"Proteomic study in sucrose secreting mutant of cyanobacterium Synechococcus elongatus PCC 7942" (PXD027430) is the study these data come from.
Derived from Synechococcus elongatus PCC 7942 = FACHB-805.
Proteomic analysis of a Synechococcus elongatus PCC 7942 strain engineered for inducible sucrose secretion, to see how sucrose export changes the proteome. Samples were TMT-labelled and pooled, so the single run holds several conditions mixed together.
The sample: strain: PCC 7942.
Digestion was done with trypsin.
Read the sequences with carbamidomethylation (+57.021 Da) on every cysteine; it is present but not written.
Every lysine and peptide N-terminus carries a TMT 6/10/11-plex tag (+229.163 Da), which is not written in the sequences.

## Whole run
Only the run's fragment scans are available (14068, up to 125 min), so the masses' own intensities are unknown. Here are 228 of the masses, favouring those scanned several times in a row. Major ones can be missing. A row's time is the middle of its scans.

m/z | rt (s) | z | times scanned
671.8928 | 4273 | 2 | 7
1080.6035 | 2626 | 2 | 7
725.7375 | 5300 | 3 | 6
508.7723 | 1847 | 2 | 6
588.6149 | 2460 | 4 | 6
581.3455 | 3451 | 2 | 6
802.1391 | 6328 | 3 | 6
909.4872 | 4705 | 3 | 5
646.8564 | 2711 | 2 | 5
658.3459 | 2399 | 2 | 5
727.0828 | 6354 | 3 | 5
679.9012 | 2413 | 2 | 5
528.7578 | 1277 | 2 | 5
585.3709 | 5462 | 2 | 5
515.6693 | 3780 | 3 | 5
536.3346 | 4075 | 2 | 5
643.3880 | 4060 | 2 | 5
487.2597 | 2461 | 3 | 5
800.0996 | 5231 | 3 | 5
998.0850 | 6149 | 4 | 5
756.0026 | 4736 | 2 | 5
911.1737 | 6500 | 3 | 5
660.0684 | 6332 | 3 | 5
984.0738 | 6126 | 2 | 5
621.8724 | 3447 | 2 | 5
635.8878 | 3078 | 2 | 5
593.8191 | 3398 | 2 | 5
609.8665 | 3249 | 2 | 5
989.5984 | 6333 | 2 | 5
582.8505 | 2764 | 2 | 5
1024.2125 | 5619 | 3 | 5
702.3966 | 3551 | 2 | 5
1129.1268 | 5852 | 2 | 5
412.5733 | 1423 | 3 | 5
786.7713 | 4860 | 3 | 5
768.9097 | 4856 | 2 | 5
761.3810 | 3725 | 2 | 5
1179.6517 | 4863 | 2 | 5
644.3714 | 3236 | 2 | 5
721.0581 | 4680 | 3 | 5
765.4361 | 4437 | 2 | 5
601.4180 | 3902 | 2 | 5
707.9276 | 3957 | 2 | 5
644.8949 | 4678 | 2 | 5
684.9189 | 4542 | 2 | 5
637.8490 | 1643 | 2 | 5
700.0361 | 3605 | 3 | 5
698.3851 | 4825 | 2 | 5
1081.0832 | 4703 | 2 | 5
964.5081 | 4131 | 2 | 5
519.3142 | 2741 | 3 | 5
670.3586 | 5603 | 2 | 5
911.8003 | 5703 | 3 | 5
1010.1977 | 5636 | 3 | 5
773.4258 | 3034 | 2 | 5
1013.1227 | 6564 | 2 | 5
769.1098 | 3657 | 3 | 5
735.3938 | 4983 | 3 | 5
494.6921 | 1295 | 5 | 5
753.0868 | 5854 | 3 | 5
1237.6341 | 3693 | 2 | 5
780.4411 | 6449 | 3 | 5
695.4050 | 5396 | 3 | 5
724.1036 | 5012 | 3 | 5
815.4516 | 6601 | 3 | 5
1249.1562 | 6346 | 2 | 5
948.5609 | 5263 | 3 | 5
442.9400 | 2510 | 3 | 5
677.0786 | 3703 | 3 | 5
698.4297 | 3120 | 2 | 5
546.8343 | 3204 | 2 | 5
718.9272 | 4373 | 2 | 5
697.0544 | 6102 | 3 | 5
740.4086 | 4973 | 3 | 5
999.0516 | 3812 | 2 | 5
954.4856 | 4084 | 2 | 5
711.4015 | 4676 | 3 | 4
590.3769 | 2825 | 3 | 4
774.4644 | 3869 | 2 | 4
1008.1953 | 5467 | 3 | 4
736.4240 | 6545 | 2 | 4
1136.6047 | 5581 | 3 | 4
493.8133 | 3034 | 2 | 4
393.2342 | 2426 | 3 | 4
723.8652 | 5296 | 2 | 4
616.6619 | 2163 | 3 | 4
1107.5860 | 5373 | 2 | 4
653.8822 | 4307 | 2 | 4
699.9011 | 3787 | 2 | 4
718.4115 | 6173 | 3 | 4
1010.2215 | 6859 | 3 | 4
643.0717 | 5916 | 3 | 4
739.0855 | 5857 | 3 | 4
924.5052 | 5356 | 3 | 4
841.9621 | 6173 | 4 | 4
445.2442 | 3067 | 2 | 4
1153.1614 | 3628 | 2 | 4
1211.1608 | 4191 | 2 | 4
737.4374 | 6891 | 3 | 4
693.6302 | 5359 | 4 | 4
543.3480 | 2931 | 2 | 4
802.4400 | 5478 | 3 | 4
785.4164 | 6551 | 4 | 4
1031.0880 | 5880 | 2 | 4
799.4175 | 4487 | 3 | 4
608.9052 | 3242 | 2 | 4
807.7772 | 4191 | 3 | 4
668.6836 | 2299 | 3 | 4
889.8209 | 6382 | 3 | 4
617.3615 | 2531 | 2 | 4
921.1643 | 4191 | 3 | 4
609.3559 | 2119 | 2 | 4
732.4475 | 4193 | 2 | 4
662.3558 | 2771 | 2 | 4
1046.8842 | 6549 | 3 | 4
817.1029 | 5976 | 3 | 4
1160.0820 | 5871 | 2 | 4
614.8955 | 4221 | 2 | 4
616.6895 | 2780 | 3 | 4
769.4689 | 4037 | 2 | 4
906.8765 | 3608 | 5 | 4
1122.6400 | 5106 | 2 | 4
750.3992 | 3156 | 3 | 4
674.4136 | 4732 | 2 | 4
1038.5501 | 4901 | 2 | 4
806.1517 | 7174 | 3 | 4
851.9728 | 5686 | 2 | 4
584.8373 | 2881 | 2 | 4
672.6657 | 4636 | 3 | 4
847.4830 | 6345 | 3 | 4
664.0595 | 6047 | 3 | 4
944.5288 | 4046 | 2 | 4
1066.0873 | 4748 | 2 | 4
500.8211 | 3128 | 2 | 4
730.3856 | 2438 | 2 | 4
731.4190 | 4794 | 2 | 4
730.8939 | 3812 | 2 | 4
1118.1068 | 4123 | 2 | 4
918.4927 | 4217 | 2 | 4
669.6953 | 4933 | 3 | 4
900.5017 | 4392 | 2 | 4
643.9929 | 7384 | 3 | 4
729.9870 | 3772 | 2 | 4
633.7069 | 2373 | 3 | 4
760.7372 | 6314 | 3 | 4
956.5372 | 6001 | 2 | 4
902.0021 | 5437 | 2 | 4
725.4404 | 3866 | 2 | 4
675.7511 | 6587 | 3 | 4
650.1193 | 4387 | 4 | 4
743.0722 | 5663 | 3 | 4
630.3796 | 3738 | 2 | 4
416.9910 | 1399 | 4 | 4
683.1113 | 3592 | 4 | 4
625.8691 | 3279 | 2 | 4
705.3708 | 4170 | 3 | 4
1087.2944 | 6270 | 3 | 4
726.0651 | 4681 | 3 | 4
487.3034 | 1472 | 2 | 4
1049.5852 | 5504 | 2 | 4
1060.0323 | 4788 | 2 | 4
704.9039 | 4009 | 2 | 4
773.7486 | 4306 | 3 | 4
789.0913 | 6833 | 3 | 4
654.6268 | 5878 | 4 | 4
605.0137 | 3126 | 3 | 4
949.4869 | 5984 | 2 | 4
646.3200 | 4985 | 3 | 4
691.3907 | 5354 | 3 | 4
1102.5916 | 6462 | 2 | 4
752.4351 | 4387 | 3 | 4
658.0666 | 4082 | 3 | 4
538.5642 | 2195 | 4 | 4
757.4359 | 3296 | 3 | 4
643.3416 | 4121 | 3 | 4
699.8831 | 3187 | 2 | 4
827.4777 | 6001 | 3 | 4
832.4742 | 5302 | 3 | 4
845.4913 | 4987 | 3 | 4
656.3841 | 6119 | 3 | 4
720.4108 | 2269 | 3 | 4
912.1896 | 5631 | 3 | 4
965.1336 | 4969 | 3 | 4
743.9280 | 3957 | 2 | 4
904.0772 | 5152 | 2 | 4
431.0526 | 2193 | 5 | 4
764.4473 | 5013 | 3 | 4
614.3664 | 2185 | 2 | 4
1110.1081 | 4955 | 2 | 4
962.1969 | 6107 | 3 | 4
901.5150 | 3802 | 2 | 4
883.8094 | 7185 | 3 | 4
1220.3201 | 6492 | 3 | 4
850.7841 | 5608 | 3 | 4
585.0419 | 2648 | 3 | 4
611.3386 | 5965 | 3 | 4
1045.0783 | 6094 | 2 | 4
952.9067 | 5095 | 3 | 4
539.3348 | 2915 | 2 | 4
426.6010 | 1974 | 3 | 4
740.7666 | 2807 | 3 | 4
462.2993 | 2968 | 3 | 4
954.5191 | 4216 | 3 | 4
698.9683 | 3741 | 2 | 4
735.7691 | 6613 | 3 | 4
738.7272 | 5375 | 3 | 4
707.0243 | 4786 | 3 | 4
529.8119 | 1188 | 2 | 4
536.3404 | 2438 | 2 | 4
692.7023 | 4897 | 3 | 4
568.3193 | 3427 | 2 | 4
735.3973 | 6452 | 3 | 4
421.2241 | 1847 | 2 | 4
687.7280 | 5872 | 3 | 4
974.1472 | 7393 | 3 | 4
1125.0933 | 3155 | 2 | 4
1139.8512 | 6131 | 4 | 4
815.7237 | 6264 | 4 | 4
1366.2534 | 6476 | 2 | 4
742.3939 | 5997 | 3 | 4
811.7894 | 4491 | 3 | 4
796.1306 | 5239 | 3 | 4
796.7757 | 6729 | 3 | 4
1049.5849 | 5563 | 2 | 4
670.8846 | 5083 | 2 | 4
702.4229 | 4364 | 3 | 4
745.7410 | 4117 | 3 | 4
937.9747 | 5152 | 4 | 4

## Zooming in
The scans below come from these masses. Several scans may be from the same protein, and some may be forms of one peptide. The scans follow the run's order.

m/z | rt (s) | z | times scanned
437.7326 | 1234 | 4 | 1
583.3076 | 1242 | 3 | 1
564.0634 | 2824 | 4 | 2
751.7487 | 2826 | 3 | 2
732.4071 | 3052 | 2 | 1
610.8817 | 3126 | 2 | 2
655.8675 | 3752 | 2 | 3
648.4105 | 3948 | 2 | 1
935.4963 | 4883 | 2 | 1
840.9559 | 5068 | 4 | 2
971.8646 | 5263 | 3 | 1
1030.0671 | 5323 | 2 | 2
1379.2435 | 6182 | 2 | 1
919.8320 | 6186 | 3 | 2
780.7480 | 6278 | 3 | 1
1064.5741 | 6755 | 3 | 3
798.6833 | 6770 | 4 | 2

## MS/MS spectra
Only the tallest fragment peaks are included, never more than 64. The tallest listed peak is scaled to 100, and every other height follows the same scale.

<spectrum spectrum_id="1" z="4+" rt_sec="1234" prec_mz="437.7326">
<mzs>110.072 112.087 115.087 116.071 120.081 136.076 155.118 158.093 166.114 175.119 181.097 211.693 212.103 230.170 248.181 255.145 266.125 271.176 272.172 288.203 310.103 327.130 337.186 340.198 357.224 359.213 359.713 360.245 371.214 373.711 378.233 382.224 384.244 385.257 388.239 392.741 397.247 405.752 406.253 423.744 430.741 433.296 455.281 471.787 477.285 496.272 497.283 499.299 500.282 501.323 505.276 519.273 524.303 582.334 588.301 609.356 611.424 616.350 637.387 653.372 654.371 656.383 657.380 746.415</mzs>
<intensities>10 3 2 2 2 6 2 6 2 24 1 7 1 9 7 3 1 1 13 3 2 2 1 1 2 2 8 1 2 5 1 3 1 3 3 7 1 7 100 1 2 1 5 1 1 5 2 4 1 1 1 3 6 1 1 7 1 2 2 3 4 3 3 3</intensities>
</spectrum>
Suggested sequence: EHLHQYPNDIPR (prob. 0.99)
Fragment matches: 110.072 imm. H | 112.087 imm. R-NH3 | 136.076 imm. Y | 158.093 y1-NH3 | 175.119 y1 | 230.170 whole tag | 255.145 y2-NH3 | 272.172 y2 | 327.130 PND internal | 359.213 b1 | 373.711 b4 2+ | 385.257 y3 | 496.272 b2 | 500.282 y4 | 519.273 b6 2+ | 609.356 b3 | 746.415 b4

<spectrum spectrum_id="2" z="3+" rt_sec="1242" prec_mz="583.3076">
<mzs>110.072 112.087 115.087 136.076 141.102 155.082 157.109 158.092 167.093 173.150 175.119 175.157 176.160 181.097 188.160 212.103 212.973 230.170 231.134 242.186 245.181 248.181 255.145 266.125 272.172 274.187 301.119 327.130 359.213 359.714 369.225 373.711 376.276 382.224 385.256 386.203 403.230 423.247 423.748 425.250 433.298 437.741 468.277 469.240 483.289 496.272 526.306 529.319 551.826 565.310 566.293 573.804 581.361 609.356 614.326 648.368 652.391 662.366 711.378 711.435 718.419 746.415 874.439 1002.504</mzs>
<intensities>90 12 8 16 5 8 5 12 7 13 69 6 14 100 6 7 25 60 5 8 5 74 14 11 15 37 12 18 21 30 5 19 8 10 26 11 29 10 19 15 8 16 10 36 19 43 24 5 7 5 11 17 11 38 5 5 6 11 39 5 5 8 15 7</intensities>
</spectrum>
The same neutral mass as scan 1, in a different charge state and at about the same time. Recurring here: scan 1's b1, b2, b3, b4, b4 2+, y1, y2 and y3.
Suggested sequence: EHLHQYPNDIPR (prob. 0.99)
Fragment matches: 110.072 imm. H | 112.087 imm. R-NH3 | 136.076 imm. Y | 157.109 y1-H2O | 158.092 y1-NH3 | 175.119 y1 | 230.170 whole tag | 255.145 y2-NH3 | 272.172 y2 | 327.130 PND internal | 359.213 b1 | 373.711 b4 2+ | 385.256 y3 | 437.741 b5 2+ | 468.277 a2 | 496.272 b2 | 581.361 a3 | 609.356 b3 | 614.326 y5 | 711.378 y6 | 718.419 a4 | 746.415 b4 | 874.439 y7 | 1002.504 y8

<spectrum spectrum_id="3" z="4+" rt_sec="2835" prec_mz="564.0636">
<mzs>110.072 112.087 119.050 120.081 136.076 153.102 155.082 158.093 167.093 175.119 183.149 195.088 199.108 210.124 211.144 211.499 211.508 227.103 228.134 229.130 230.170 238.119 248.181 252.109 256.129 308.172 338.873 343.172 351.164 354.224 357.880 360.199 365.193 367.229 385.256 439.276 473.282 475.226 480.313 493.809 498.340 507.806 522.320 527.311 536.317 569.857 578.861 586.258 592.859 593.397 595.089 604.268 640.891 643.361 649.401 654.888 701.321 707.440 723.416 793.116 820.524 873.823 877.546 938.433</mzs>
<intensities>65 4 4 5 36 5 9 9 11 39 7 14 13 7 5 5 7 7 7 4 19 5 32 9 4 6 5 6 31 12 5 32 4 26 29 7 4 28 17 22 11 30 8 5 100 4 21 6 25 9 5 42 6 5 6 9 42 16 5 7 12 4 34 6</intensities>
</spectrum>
Suggested sequence: HILNLGHGILPGTPEDNAR (prob. 0.99)
Fragment matches: 110.072 imm. H | 112.087 imm. R-NH3 | 155.082 PG internal | 158.093 y1-NH3 | 167.093 GH-CO internal | 175.119 y1 | 183.149 LP-CO internal | 195.088 GH internal | 199.108 TP internal | 211.144 LP internal | 227.103 PE internal | 228.134 LN internal | 229.130 y2-NH3 | 230.170 whole tag | 238.119 y4 2+ | 252.109 GHG internal | 256.129 PGT internal | 308.172 LGH internal | 338.873 b7 3+ | 343.172 y3-NH3 | 351.164 y6 2+ | 354.224 b4 2+ | 357.880 b8 3+ | 360.199 y3 | 365.193 LGHG internal | 367.229 b1 | 439.276 b6 2+ | 475.226 y4 | 480.313 b2 | 507.806 b7 2+ | 527.311 b8-H2O 2+ | 536.317 b8 2+ | 586.258 y5-H2O | 592.859 b9 2+ | 593.397 b3 | 604.268 y5 | 640.891 b10-NH3 2+ | 649.401 b10 2+ | 701.321 y6 | 707.440 b4 | 820.524 b5 | 877.546 b6 | 938.433 y9-H2O

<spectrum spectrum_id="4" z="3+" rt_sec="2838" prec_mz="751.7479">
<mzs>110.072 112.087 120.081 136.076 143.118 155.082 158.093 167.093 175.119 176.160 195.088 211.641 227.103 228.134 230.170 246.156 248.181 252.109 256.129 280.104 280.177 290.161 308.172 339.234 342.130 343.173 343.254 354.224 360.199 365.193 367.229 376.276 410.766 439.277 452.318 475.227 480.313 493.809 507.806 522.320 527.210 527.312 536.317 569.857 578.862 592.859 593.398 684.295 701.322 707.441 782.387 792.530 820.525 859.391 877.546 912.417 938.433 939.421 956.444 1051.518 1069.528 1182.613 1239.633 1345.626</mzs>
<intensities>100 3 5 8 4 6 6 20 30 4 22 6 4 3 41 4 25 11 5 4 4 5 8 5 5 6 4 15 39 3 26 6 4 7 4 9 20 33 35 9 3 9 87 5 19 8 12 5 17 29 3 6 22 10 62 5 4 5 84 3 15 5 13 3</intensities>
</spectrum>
Same neutral mass as scan 3, in a different charge state and at about the same time. The peaks in common include that scan's b6 2+, b7 2+, b8 2+, b9 2+, y1, y3, y4 and y6.
Suggested sequence: HILNLGHGILPGTPEDNAR (prob. 0.99)
Fragment matches: 110.072 imm. H | 112.087 imm. R-NH3 | 155.082 PG internal | 158.093 y1-NH3 | 167.093 GH-CO internal | 175.119 y1 | 195.088 GH internal | 227.103 PE internal | 228.134 LN internal | 230.170 whole tag | 246.156 y2 | 252.109 GHG internal | 256.129 PGT internal | 308.172 LGH internal | 339.234 a1 | 342.130 PED internal | 343.173 y3-NH3 | 354.224 b4 2+ | 360.199 y3 | 365.193 LGHG internal | 367.229 b1 | 410.766 b5 2+ | 439.277 b6 2+ | 452.318 a2 | 475.227 y4 | 480.313 b2 | 507.806 b7 2+ | 527.210 PEDNA internal | 527.312 b8-H2O 2+ | 536.317 b8 2+ | 592.859 b9 2+ | 593.398 b3 | 684.295 y6-NH3 | 701.322 y6 | 707.441 b4 | 792.530 a5 | 820.525 b5 | 859.391 y8 | 877.546 b6 | 938.433 y9-H2O | 939.421 y9-NH3 | 956.444 y9 | 1051.518 y10-H2O | 1069.528 y10 | 1182.613 y11 | 1239.633 y12

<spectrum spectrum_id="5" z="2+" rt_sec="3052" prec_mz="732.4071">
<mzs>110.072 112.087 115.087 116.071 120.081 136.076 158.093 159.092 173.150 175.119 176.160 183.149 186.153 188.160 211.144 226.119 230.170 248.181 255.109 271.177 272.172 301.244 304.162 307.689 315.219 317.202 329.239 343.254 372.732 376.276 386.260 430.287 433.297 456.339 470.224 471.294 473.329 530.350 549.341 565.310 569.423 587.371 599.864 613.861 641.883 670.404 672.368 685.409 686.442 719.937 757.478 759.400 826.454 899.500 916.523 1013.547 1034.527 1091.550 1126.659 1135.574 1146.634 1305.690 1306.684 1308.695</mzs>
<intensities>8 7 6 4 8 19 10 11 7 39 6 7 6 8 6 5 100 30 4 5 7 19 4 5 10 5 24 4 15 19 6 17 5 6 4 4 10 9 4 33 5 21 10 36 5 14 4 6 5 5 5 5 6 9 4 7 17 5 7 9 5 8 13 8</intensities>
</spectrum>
Suggested sequence: VTPGTVDNYLR (prob. 0.99)
Fragment matches: 112.087 imm. R-NH3 | 136.076 imm. Y | 158.093 y1-NH3 | 175.119 y1 | 230.170 whole tag | 271.177 y2-NH3 | 301.244 a1 | 329.239 b1 | 430.287 b2 | 470.224 PGTVD internal | 565.310 y4 | 685.409 b5 | 899.500 b7 | 1013.547 b8 | 1034.527 y9 | 1135.574 y10

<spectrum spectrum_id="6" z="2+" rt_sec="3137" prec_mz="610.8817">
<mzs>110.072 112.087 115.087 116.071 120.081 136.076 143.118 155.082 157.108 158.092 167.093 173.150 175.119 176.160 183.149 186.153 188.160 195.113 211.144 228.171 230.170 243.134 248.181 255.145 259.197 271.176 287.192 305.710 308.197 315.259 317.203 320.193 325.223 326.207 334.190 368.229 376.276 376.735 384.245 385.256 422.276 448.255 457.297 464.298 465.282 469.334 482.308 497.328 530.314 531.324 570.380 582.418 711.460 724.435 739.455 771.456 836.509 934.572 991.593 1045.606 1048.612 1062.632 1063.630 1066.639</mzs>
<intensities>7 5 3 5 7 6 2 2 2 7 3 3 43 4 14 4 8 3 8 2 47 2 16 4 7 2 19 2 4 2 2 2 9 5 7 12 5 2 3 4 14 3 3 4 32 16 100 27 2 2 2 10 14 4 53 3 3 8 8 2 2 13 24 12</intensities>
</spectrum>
Suggested sequence: GPILEPPIR (prob. 0.99)
Fragment matches: 112.087 imm. R-NH3 | 157.108 y1-H2O | 158.092 y1-NH3 | 175.119 y1 | 183.149 PI-CO internal | 195.113 PP internal | 211.144 PI internal | 230.170 whole tag | 243.134 LE internal | 259.197 a1 | 271.176 y2-NH3 | 287.192 b1 | 308.197 PPI internal | 368.229 y3-NH3 | 384.245 b2 | 385.256 y3 | 464.298 y4-H2O | 465.282 y4-NH3 | 469.334 a3 | 482.308 y4 | 497.328 b3 | 711.460 a5 | 724.435 y6 | 739.455 b5 | 836.509 b6 | 934.572 y8

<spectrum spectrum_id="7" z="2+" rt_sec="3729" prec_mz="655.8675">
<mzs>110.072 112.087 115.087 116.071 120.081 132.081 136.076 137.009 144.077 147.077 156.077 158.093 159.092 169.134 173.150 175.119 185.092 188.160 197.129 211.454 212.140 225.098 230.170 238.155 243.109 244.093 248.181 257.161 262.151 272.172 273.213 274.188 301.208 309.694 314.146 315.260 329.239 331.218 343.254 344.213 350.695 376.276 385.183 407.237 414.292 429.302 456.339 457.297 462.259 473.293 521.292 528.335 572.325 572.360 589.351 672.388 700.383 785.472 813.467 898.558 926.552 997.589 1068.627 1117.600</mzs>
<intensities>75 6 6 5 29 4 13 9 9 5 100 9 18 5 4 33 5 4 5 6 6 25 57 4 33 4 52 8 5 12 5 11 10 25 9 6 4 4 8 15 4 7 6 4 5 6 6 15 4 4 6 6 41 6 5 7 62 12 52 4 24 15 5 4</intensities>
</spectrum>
Suggested sequence: NLDQLLAASH (prob. 0.99)
Fragment matches: 110.072 imm. H | 156.077 y1 | 225.098 y2-H2O | 230.170 whole tag | 243.109 y2 | 244.093 DQ internal | 314.146 y3 | 344.213 b1 | 385.183 y4 | 429.302 a2 | 457.297 b2 | 572.325 b3 | 672.388 a4 | 700.383 b4 | 785.472 a5 | 813.467 b5 | 898.558 a6 | 926.552 b6 | 997.589 b7 | 1068.627 b8

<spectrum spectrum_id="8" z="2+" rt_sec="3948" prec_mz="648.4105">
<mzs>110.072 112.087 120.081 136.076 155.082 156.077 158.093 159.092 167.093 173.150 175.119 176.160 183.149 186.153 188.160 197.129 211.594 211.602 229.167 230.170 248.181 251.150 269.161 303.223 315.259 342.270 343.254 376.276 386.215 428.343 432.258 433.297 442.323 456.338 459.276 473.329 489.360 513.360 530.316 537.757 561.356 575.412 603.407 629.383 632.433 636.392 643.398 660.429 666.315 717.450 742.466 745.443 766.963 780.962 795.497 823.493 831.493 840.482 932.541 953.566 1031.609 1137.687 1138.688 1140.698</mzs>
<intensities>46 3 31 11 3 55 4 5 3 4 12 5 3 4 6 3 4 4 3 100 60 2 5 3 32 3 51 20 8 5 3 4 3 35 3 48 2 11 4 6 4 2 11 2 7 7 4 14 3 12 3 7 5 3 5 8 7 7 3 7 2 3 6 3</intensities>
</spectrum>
Suggested sequence: IIGFYPK (prob. 0.99)
Fragment matches: 120.081 imm. F | 136.076 imm. Y | 230.170 whole tag | 315.259 a1 | 343.254 b1 | 376.276 y1 | 428.343 a2 | 456.338 b2 | 473.329 y2 | 513.360 b3 | 632.433 a4 | 636.392 y3 | 660.429 b4 | 795.497 a5 | 823.493 b5 | 840.482 y5 | 953.566 y6

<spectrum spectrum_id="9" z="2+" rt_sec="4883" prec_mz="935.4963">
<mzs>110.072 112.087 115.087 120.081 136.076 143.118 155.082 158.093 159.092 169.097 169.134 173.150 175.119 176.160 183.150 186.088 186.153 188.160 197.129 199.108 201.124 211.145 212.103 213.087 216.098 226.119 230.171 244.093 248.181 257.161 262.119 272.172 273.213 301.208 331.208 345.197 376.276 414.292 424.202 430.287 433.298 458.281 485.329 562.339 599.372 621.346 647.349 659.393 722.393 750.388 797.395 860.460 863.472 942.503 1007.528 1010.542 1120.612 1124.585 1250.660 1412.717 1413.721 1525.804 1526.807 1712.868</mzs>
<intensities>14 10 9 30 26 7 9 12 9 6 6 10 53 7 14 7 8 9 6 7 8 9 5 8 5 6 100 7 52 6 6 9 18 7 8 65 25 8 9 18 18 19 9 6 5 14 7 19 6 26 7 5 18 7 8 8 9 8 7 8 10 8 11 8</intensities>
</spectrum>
Suggested sequence: DIYELFNVSQGTVR (prob. 0.99)
Fragment matches: 112.087 imm. R-NH3 | 120.081 imm. F | 136.076 imm. Y | 158.093 y1-NH3 | 175.119 y1 | 230.171 whole tag | 257.161 y2-NH3 | 345.197 b1 | 430.287 a2 | 458.281 b2 | 621.346 b3 | 647.349 y6 | 722.393 a4 | 750.388 b4 | 860.460 y8 | 863.472 b5 | 1007.528 y9 | 1010.542 b6 | 1120.612 y10 | 1124.585 b7 | 1412.717 y12 | 1413.721 y12 iso1 | 1525.804 y13 | 1526.807 y13 iso1

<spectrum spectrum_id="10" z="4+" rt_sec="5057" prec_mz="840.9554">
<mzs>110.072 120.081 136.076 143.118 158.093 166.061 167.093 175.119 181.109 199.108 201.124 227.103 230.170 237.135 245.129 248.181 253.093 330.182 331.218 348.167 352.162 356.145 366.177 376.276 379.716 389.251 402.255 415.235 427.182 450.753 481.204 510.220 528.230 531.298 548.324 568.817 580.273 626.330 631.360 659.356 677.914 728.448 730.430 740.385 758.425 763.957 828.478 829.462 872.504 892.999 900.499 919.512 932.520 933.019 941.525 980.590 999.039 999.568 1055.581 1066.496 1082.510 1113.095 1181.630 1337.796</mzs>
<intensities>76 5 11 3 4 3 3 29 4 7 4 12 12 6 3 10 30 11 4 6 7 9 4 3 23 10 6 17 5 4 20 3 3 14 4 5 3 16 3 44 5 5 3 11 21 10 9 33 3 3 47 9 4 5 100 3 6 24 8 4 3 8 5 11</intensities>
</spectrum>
Suggested sequence: TAEQVAAVHDLDPEEATPFIRPILETLR (prob. 0.99)
Fragment matches: 110.072 imm. H | 120.081 imm. F | 158.093 y1-NH3 | 175.119 y1 | 199.108 TP internal | 227.103 PE internal | 230.170 whole tag | 237.135 VH internal | 245.129 PF internal | 253.093 HD internal | 331.218 b1 | 352.162 VHD internal | 356.145 PEE internal | 366.177 HDL internal | 389.251 y3 | 402.255 b2 | 427.182 PEEA internal | 481.204 HDLD internal | 528.230 PEEAT internal | 531.298 b3 | 568.817 b9 2+ | 626.330 b10 2+ | 631.360 a4 | 659.356 b4 | 677.914 y11 2+ | 730.430 a5 | 740.385 b12 2+ | 758.425 b5 | 763.957 y13 2+ | 828.478 y14 2+ | 829.462 b6 | 872.504 a7 | 892.999 y15 2+ | 900.499 b7 | 932.520 y16-H2O 2+ | 933.019 y16-NH3 2+ | 941.525 y16 2+ | 980.590 y8-NH3 | 999.039 y17 2+ | 999.568 b8 | 1055.581 y18 2+ | 1113.095 y19 2+ | 1181.630 y20 2+ | 1337.796 y11-NH3

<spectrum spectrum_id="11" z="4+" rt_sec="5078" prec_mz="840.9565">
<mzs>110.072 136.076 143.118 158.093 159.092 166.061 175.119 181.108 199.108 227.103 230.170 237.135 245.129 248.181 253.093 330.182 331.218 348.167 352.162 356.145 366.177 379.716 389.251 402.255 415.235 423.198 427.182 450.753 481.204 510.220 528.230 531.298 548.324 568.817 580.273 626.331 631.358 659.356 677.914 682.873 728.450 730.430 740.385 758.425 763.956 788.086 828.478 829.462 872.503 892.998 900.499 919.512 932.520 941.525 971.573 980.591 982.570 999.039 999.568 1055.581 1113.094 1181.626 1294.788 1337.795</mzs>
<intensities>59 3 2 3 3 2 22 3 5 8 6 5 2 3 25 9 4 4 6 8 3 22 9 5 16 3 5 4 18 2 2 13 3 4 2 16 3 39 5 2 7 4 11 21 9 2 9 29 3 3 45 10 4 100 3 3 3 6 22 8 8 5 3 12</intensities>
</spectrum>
Same precursor as scan 10 and at about the same time. The peaks in common include that scan's y13 2+, y14 2+, y15 2+, y16 2+, y17 2+, y18 2+, y19 2+ and y20 2+.
Suggested sequence: TAEQVAAVHDLDPEEATPFIRPILETLR (prob. 0.99)
Fragment matches: 110.072 imm. H | 158.093 y1-NH3 | 175.119 y1 | 199.108 TP internal | 227.103 PE internal | 230.170 whole tag | 237.135 VH internal | 245.129 PF internal | 253.093 HD internal | 331.218 b1 | 352.162 VHD internal | 356.145 PEE internal | 366.177 HDL internal | 389.251 y3 | 402.255 b2 | 423.198 AVHD internal | 427.182 PEEA internal | 481.204 HDLD internal | 528.230 PEEAT internal | 531.298 b3 | 568.817 b9 2+ | 626.331 b10 2+ | 631.358 a4 | 659.356 b4 | 677.914 y11 2+ | 682.873 b11 2+ | 730.430 a5 | 740.385 b12 2+ | 758.425 b5 | 763.956 y13 2+ | 788.086 y20 3+ | 828.478 y14 2+ | 829.462 b6 | 872.503 a7 | 892.998 y15 2+ | 900.499 b7 | 932.520 y16-H2O 2+ | 941.525 y16 2+ | 971.573 a8 | 980.591 y8-NH3 | 999.039 y17 2+ | 999.568 b8 | 1055.581 y18 2+ | 1113.094 y19 2+ | 1181.626 y20 2+ | 1337.795 y11-NH3

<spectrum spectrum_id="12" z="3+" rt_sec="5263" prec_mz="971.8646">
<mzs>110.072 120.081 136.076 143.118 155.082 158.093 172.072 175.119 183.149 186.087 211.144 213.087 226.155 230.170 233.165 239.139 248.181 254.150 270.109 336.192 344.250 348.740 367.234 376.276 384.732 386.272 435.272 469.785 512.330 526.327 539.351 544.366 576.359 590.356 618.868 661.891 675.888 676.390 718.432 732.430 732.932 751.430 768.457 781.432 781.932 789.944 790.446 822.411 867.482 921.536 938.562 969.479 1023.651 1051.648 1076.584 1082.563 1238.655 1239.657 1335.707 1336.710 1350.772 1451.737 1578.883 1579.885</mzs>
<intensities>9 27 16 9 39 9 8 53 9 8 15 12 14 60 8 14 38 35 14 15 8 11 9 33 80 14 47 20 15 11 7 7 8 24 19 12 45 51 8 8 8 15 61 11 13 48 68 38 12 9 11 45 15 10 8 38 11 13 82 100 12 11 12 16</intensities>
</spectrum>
Suggested sequence: RLGPDIGLQGNIDPGVLFGSQDFIR (prob. 0.99)
Fragment matches: 120.081 imm. F | 155.082 GP internal | 158.093 y1-NH3 | 172.072 GN internal | 175.119 y1 | 186.087 QG internal | 213.087 PD internal | 230.170 whole tag | 254.150 PGV internal | 270.109 GPD internal | 367.234 PGVL internal | 384.732 b5 2+ | 386.272 b1 | 435.272 y3 | 469.785 b7 2+ | 526.327 b8 2+ | 539.351 b3-NH3 | 590.356 b9 2+ | 618.868 b10 2+ | 675.888 b11 2+ | 676.390 b11 2+ iso1 | 732.430 b12 2+ | 732.932 b12 2+ iso1 | 751.430 b5-NH3 | 768.457 b5 | 781.432 b13-NH3 2+ | 781.932 b13-NH3 2+ iso1 | 789.944 b13 2+ | 790.446 b13 2+ iso1 | 822.411 y7 | 921.536 b7-NH3 | 938.562 b7 | 969.479 y8 | 1023.651 a8 | 1051.648 b8 | 1082.563 y9 | 1238.655 y11 | 1239.657 y11 iso1 | 1335.707 y12 | 1336.710 y12 iso1 | 1350.772 b11 | 1578.883 b13 | 1579.885 b13 iso1

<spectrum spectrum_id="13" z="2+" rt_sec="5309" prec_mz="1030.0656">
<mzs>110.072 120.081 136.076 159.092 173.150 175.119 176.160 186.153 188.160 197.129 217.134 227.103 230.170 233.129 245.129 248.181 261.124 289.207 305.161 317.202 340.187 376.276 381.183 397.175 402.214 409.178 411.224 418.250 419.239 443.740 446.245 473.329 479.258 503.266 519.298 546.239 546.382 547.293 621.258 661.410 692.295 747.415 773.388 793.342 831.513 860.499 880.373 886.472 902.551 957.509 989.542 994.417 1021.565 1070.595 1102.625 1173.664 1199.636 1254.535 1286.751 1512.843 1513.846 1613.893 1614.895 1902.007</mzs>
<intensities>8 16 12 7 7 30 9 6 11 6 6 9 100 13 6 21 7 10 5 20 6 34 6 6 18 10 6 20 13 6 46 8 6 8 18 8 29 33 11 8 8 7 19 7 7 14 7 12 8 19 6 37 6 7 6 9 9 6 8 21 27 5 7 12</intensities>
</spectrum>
Suggested sequence: SETPELAIEISLQPFR (prob. 0.99)
Fragment matches: 120.081 imm. F | 175.119 y1 | 217.134 PF-CO internal | 227.103 PE internal | 230.170 whole tag | 245.129 PF internal | 289.207 a1 | 305.161 y2-NH3 | 317.202 b1 | 340.187 PEL internal | 402.214 y3-NH3 | 411.224 PELA internal | 418.250 a2 | 419.239 y3 | 446.245 b2 | 519.298 a3 | 547.293 b3 | 747.415 y6 | 773.388 b5 | 860.499 y7 | 886.472 b6 | 957.509 b7 | 989.542 y8 | 1070.595 b8 | 1102.625 y9 | 1173.664 y10 | 1199.636 b9 | 1286.751 y11 | 1512.843 b12 | 1513.846 b12 iso1 | 1613.893 y14 | 1614.895 y14 iso1

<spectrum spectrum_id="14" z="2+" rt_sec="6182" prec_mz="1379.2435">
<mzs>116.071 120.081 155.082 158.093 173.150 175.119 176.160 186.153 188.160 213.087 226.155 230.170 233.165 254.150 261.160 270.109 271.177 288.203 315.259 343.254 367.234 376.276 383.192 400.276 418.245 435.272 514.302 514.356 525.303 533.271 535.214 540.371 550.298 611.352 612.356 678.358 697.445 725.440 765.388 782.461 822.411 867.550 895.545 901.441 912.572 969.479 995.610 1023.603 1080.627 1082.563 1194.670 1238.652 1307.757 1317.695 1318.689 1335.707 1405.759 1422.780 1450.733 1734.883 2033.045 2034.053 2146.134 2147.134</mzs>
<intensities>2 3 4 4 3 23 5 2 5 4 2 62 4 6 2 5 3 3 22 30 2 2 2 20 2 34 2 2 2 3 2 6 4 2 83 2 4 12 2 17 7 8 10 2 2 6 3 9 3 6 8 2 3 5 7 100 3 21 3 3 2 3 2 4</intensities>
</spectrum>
Against scan 12, this peptide measures about 156.10 Da lighter. Recurring here: scan 12's y1, y3, y7, y8, y9, y11 and y12. Shifted by that mass: that scan's b5 to 612.356 (b4 here), b7 to 782.461 (b6 here), b8 to 895.545 (b7 here), b11 to 1194.670 (b10 here), b13 to 1422.780 (b12 here).
Suggested sequence: LGPDIGLQGNIDPGVLFGSQDFIR (prob. 0.99)
Fragment matches: 120.081 imm. F | 155.082 GP internal | 158.093 y1-NH3 | 175.119 y1 | 213.087 PD internal | 230.170 whole tag | 233.165 LF-CO internal | 254.150 PGV internal | 261.160 LF internal | 270.109 GPD internal | 271.177 y2-NH3 | 288.203 y2 | 315.259 a1 | 343.254 b1 | 367.234 PGVL internal | 383.192 GPDI internal | 400.276 b2 | 418.245 y3-NH3 | 435.272 y3 | 514.302 PGVLF internal | 533.271 y4-NH3 | 550.298 y4 | 612.356 b4 | 678.358 y5 | 697.445 a5 | 725.440 b5 | 765.388 y6 | 782.461 b6 | 822.411 y7 | 867.550 a7 | 895.545 b7 | 969.479 y8 | 995.610 a8 | 1023.603 b8 | 1080.627 b9 | 1082.563 y9 | 1194.670 b10 | 1238.652 y11 | 1307.757 b11 | 1317.695 y12-H2O | 1318.689 y12-NH3 | 1335.707 y12 | 1405.759 b12-NH3 | 1422.780 b12 | 1450.733 y13 | 1734.883 y16 | 2033.045 y19 | 2034.053 y19 iso1 | 2146.134 y20 | 2147.134 y20 iso1

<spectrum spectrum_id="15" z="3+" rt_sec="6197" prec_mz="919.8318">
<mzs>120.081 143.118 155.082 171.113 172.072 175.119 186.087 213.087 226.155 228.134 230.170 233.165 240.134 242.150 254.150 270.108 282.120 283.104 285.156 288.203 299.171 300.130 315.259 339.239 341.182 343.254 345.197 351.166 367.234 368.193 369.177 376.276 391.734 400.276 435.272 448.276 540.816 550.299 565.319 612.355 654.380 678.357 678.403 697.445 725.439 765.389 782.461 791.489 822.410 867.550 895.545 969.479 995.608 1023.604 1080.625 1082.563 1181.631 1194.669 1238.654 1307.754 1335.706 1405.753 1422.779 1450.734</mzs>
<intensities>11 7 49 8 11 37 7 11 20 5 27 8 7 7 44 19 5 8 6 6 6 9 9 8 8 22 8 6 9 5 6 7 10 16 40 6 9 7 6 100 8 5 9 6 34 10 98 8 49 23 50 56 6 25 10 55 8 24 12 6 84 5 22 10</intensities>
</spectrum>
Same neutral mass as scan 14, in a different charge state and at about the same time. The peaks in common include scan 14's y5, y6, y7, y8, y9, y11, y12 and y13.
Suggested sequence: LGPDIGLQGNIDPGVLFGSQDFIR (prob. 0.99)
Fragment matches: 120.081 imm. F | 143.118 IG-CO internal | 155.082 GP internal | 171.113 IG internal | 172.072 GN internal | 175.119 y1 | 186.087 QG internal | 213.087 PD internal | 228.134 NI internal | 230.170 whole tag | 242.150 LQ internal | 254.150 PGV internal | 270.108 GPD internal | 285.156 GNI internal | 288.203 y2 | 299.171 GLQ internal | 300.130 QGN internal | 315.259 a1 | 343.254 b1 | 367.234 PGVL internal | 369.177 DPGV internal | 400.276 b2 | 435.272 y3 | 550.299 y4 | 612.355 b4 | 678.357 y5 | 697.445 a5 | 725.439 b5 | 765.389 y6 | 782.461 b6 | 822.410 y7 | 867.550 a7 | 895.545 b7 | 969.479 y8 | 995.608 a8 | 1023.604 b8 | 1080.625 b9 | 1082.563 y9 | 1181.631 y10 | 1194.669 b10 | 1238.654 y11 | 1307.754 b11 | 1335.706 y12 | 1405.753 b12-NH3 | 1422.779 b12 | 1450.734 y13

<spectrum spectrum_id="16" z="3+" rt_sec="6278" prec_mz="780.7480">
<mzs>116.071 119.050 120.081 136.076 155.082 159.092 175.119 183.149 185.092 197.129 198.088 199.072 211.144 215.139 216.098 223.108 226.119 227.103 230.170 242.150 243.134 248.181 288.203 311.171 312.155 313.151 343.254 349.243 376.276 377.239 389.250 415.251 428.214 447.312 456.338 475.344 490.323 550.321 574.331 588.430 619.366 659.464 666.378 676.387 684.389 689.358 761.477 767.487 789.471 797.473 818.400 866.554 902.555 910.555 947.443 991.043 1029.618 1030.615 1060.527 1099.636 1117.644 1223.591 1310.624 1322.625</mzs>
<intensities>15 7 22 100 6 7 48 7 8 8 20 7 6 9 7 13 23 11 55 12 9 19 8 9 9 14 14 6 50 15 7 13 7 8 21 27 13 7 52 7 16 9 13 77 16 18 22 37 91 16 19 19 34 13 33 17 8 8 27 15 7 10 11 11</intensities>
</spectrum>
Suggested sequence: FIEGLLQSYLEEDGQTIR (prob. 0.99)
Fragment matches: 120.081 imm. F | 136.076 imm. Y | 175.119 y1 | 197.129 TI-H2O internal | 198.088 QS-H2O internal | 215.139 TI internal | 216.098 QS internal | 230.170 whole tag | 242.150 LQ internal | 243.134 IE internal | 288.203 y2 | 349.243 a1 | 377.239 b1 | 389.250 y3 | 490.323 b2 | 574.331 y5 | 619.366 b3 | 676.387 b4 | 689.358 y6 | 761.477 a5 | 789.471 b5 | 818.400 y7 | 902.555 b6 | 947.443 y8 | 1030.615 b7 | 1060.527 y9 | 1099.636 b8-H2O | 1117.644 b8 | 1223.591 y10 | 1310.624 y11
Another precursor seems to contribute: GQPATLLPSTGTTTIATPELTVLVTPQSP (4+, m/z 780.94): 116.071 y1 | 415.251 b2 | 428.214 y4 | 684.389 b5 | 797.473 b6 | 910.555 b7

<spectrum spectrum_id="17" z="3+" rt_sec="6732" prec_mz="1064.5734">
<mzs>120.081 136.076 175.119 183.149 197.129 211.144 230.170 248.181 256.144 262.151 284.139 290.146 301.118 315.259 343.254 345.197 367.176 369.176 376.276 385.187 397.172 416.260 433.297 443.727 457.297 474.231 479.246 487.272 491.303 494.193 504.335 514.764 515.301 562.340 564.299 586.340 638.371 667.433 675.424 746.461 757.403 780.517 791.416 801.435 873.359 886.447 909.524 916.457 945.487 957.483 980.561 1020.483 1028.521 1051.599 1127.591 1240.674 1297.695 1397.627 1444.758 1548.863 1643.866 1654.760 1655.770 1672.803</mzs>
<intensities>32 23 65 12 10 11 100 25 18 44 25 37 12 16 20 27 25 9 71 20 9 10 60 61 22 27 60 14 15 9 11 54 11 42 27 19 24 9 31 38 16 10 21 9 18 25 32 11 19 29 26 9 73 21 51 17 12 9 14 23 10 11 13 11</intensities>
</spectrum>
Suggested sequence: QEVGNEAAVLGFAGAPWTLAAYAIEGK (prob. 0.99)
Fragment matches: 120.081 imm. F | 136.076 imm. Y | 230.170 whole tag | 256.144 PW-CO internal | 284.139 PW internal | 367.176 PWT-H2O internal | 376.276 y1 | 385.187 PWT internal | 433.297 y2 | 487.272 b2 | 562.340 y3 | 586.340 b3 | 675.424 y4 | 746.461 y5 | 757.403 b5 | 886.447 b6 | 909.524 y6 | 957.483 b7 | 980.561 y7 | 1028.521 b8 | 1051.599 y8 | 1127.591 b9 | 1240.674 b10 | 1297.695 b11 | 1444.758 b12 | 1548.863 y12 | 1643.866 b15

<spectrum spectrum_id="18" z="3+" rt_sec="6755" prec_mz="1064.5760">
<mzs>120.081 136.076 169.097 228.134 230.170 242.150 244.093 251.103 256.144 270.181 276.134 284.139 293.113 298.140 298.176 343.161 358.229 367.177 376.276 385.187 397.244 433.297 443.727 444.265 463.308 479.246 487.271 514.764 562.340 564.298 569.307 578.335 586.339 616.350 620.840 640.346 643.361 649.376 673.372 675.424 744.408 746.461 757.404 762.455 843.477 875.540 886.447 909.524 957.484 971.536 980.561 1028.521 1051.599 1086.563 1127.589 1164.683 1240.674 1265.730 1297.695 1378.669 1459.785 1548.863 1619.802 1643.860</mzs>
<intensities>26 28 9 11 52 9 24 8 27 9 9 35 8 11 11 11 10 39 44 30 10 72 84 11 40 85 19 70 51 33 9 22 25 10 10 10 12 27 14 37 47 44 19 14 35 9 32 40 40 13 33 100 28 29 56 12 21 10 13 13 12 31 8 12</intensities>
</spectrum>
Same precursor as scan 17 and at about the same time. The peaks in common include that scan's y2, y3, y4, y5, y6, y7, y8 and y12.
Suggested sequence: QEVGNEAAVLGFAGAPWTLAAYAIEGK (prob. 0.99)
Fragment matches: 120.081 imm. F | 136.076 imm. Y | 169.097 AP internal | 230.170 whole tag | 242.150 AAV internal | 244.093 NE internal | 256.144 PW-CO internal | 270.181 VLG internal | 276.134 GFA internal | 284.139 PW internal | 358.229 b1 | 367.177 PWT-H2O internal | 376.276 y1 | 385.187 PWT internal | 433.297 y2 | 487.271 b2 | 562.340 y3 | 569.307 PWTLA internal | 586.339 b3 | 640.346 PWTLAA internal | 643.361 b4 | 675.424 y4 | 746.461 y5 | 757.404 b5 | 886.447 b6 | 909.524 y6 | 957.484 b7 | 980.561 y7 | 1028.521 b8 | 1051.599 y8 | 1127.589 b9 | 1164.683 y9 | 1240.674 b10 | 1265.730 y10 | 1297.695 b11 | 1548.863 y12 | 1643.860 b15
Another precursor seems to contribute: VDATGAVQDYELQPSLVQLDQVLSPAEATDLLADSK (4+, m/z 1065.32): 444.265 b2 | 463.308 y2 | 578.335 y3 | 616.350 b4 | 649.376 y4 | 673.372 b5 | 744.408 b6 | 762.455 y5 | 843.477 b7 | 875.540 y6 | 971.536 b8 | 1086.563 b9 | 1378.669 b11 | 1459.785 y12 | 1619.802 b13

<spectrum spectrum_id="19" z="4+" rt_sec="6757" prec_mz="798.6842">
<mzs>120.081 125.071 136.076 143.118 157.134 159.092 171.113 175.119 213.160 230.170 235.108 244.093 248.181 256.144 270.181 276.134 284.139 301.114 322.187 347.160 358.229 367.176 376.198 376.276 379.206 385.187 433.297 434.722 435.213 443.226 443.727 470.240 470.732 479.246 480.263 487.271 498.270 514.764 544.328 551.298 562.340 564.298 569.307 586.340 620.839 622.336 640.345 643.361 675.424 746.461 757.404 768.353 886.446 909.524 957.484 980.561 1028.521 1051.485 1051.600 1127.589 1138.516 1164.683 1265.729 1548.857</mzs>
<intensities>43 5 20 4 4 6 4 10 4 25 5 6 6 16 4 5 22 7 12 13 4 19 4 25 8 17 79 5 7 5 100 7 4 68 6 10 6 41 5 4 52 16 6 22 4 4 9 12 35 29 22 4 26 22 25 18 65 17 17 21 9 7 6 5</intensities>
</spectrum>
Same neutral mass as scan 18, at another charge and at about the same time. The peaks in common include scan 18's y4, y5, y6, y7, y8, y9, y10 and y12.
Suggested sequence: QEVGNEAAVLGFAGAPWTLAAYAIEGK (prob. 0.99)
Fragment matches: 120.081 imm. F | 136.076 imm. Y | 143.118 AV-CO internal | 159.092 imm. W | 171.113 AV internal | 213.160 VL internal | 230.170 whole tag | 235.108 AY internal | 244.093 NE internal | 256.144 PW-CO internal | 270.181 VLG internal | 276.134 GFA internal | 284.139 PW internal | 301.114 GNE internal | 358.229 b1 | 367.176 PWT-H2O internal | 376.276 y1 | 385.187 PWT internal | 433.297 y2 | 470.240 b2-NH3 | 487.271 b2 | 498.270 PWTL internal | 544.328 y3-H2O | 562.340 y3 | 569.307 b3-NH3 | 586.340 b3 | 640.345 PWTLAA internal | 643.361 b4 | 675.424 y4 | 746.461 y5 | 757.404 b5 | 886.446 b6 | 909.524 y6 | 957.484 b7 | 980.561 y7 | 1028.521 b8 | 1051.600 y8 | 1127.589 b9 | 1164.683 y9 | 1265.729 y10 | 1548.857 y12

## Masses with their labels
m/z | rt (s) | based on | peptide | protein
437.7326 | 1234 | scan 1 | EHLHQYPNDIPR | synR
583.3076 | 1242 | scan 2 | EHLHQYPNDIPR | synR
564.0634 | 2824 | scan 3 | HILNLGHGILPGTPEDNAR | hemE
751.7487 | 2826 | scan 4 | HILNLGHGILPGTPEDNAR | hemE
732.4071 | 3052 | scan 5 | VTPGTVDNYLR | synR
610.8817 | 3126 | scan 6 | GPILEPPIR | hemE
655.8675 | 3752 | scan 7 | NLDQLLAASH | hemE
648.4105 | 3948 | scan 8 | IIGFYPK | synR
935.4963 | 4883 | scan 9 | DIYELFNVSQGTVR | synR
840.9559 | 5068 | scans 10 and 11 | TAEQVAAVHDLDPEEATPFIRPILETLR | hemE
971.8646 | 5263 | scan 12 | RLGPDIGLQGNIDPGVLFGSQDFIR | hemE
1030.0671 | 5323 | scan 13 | SETPELAIEISLQPFR | hemE
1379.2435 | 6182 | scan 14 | LGPDIGLQGNIDPGVLFGSQDFIR | hemE
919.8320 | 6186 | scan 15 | LGPDIGLQGNIDPGVLFGSQDFIR | hemE
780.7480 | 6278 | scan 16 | FIEGLLQSYLEEDGQTIR | synR
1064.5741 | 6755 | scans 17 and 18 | QEVGNEAAVLGFAGAPWTLAAYAIEGK | hemE
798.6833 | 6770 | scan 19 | QEVGNEAAVLGFAGAPWTLAAYAIEGK | hemE

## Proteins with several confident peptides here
- Scans 1, 2, 5, 8, 9 and 16: 5 peptides of SynR (synR, Q31KD0). These scans cover residues 27-40, 91-120 and 162-179 of its 362 residues.
- Scans 3, 4, 6, 7, 10, 11, 12, 13, 14, 15, 17, 18 and 19: 8 peptides of Uroporphyrinogen decarboxylase (hemE, P16891). These scans cover residues 51-66, 97-160, 280-304, 319-337 and 345-354 of its 354 residues.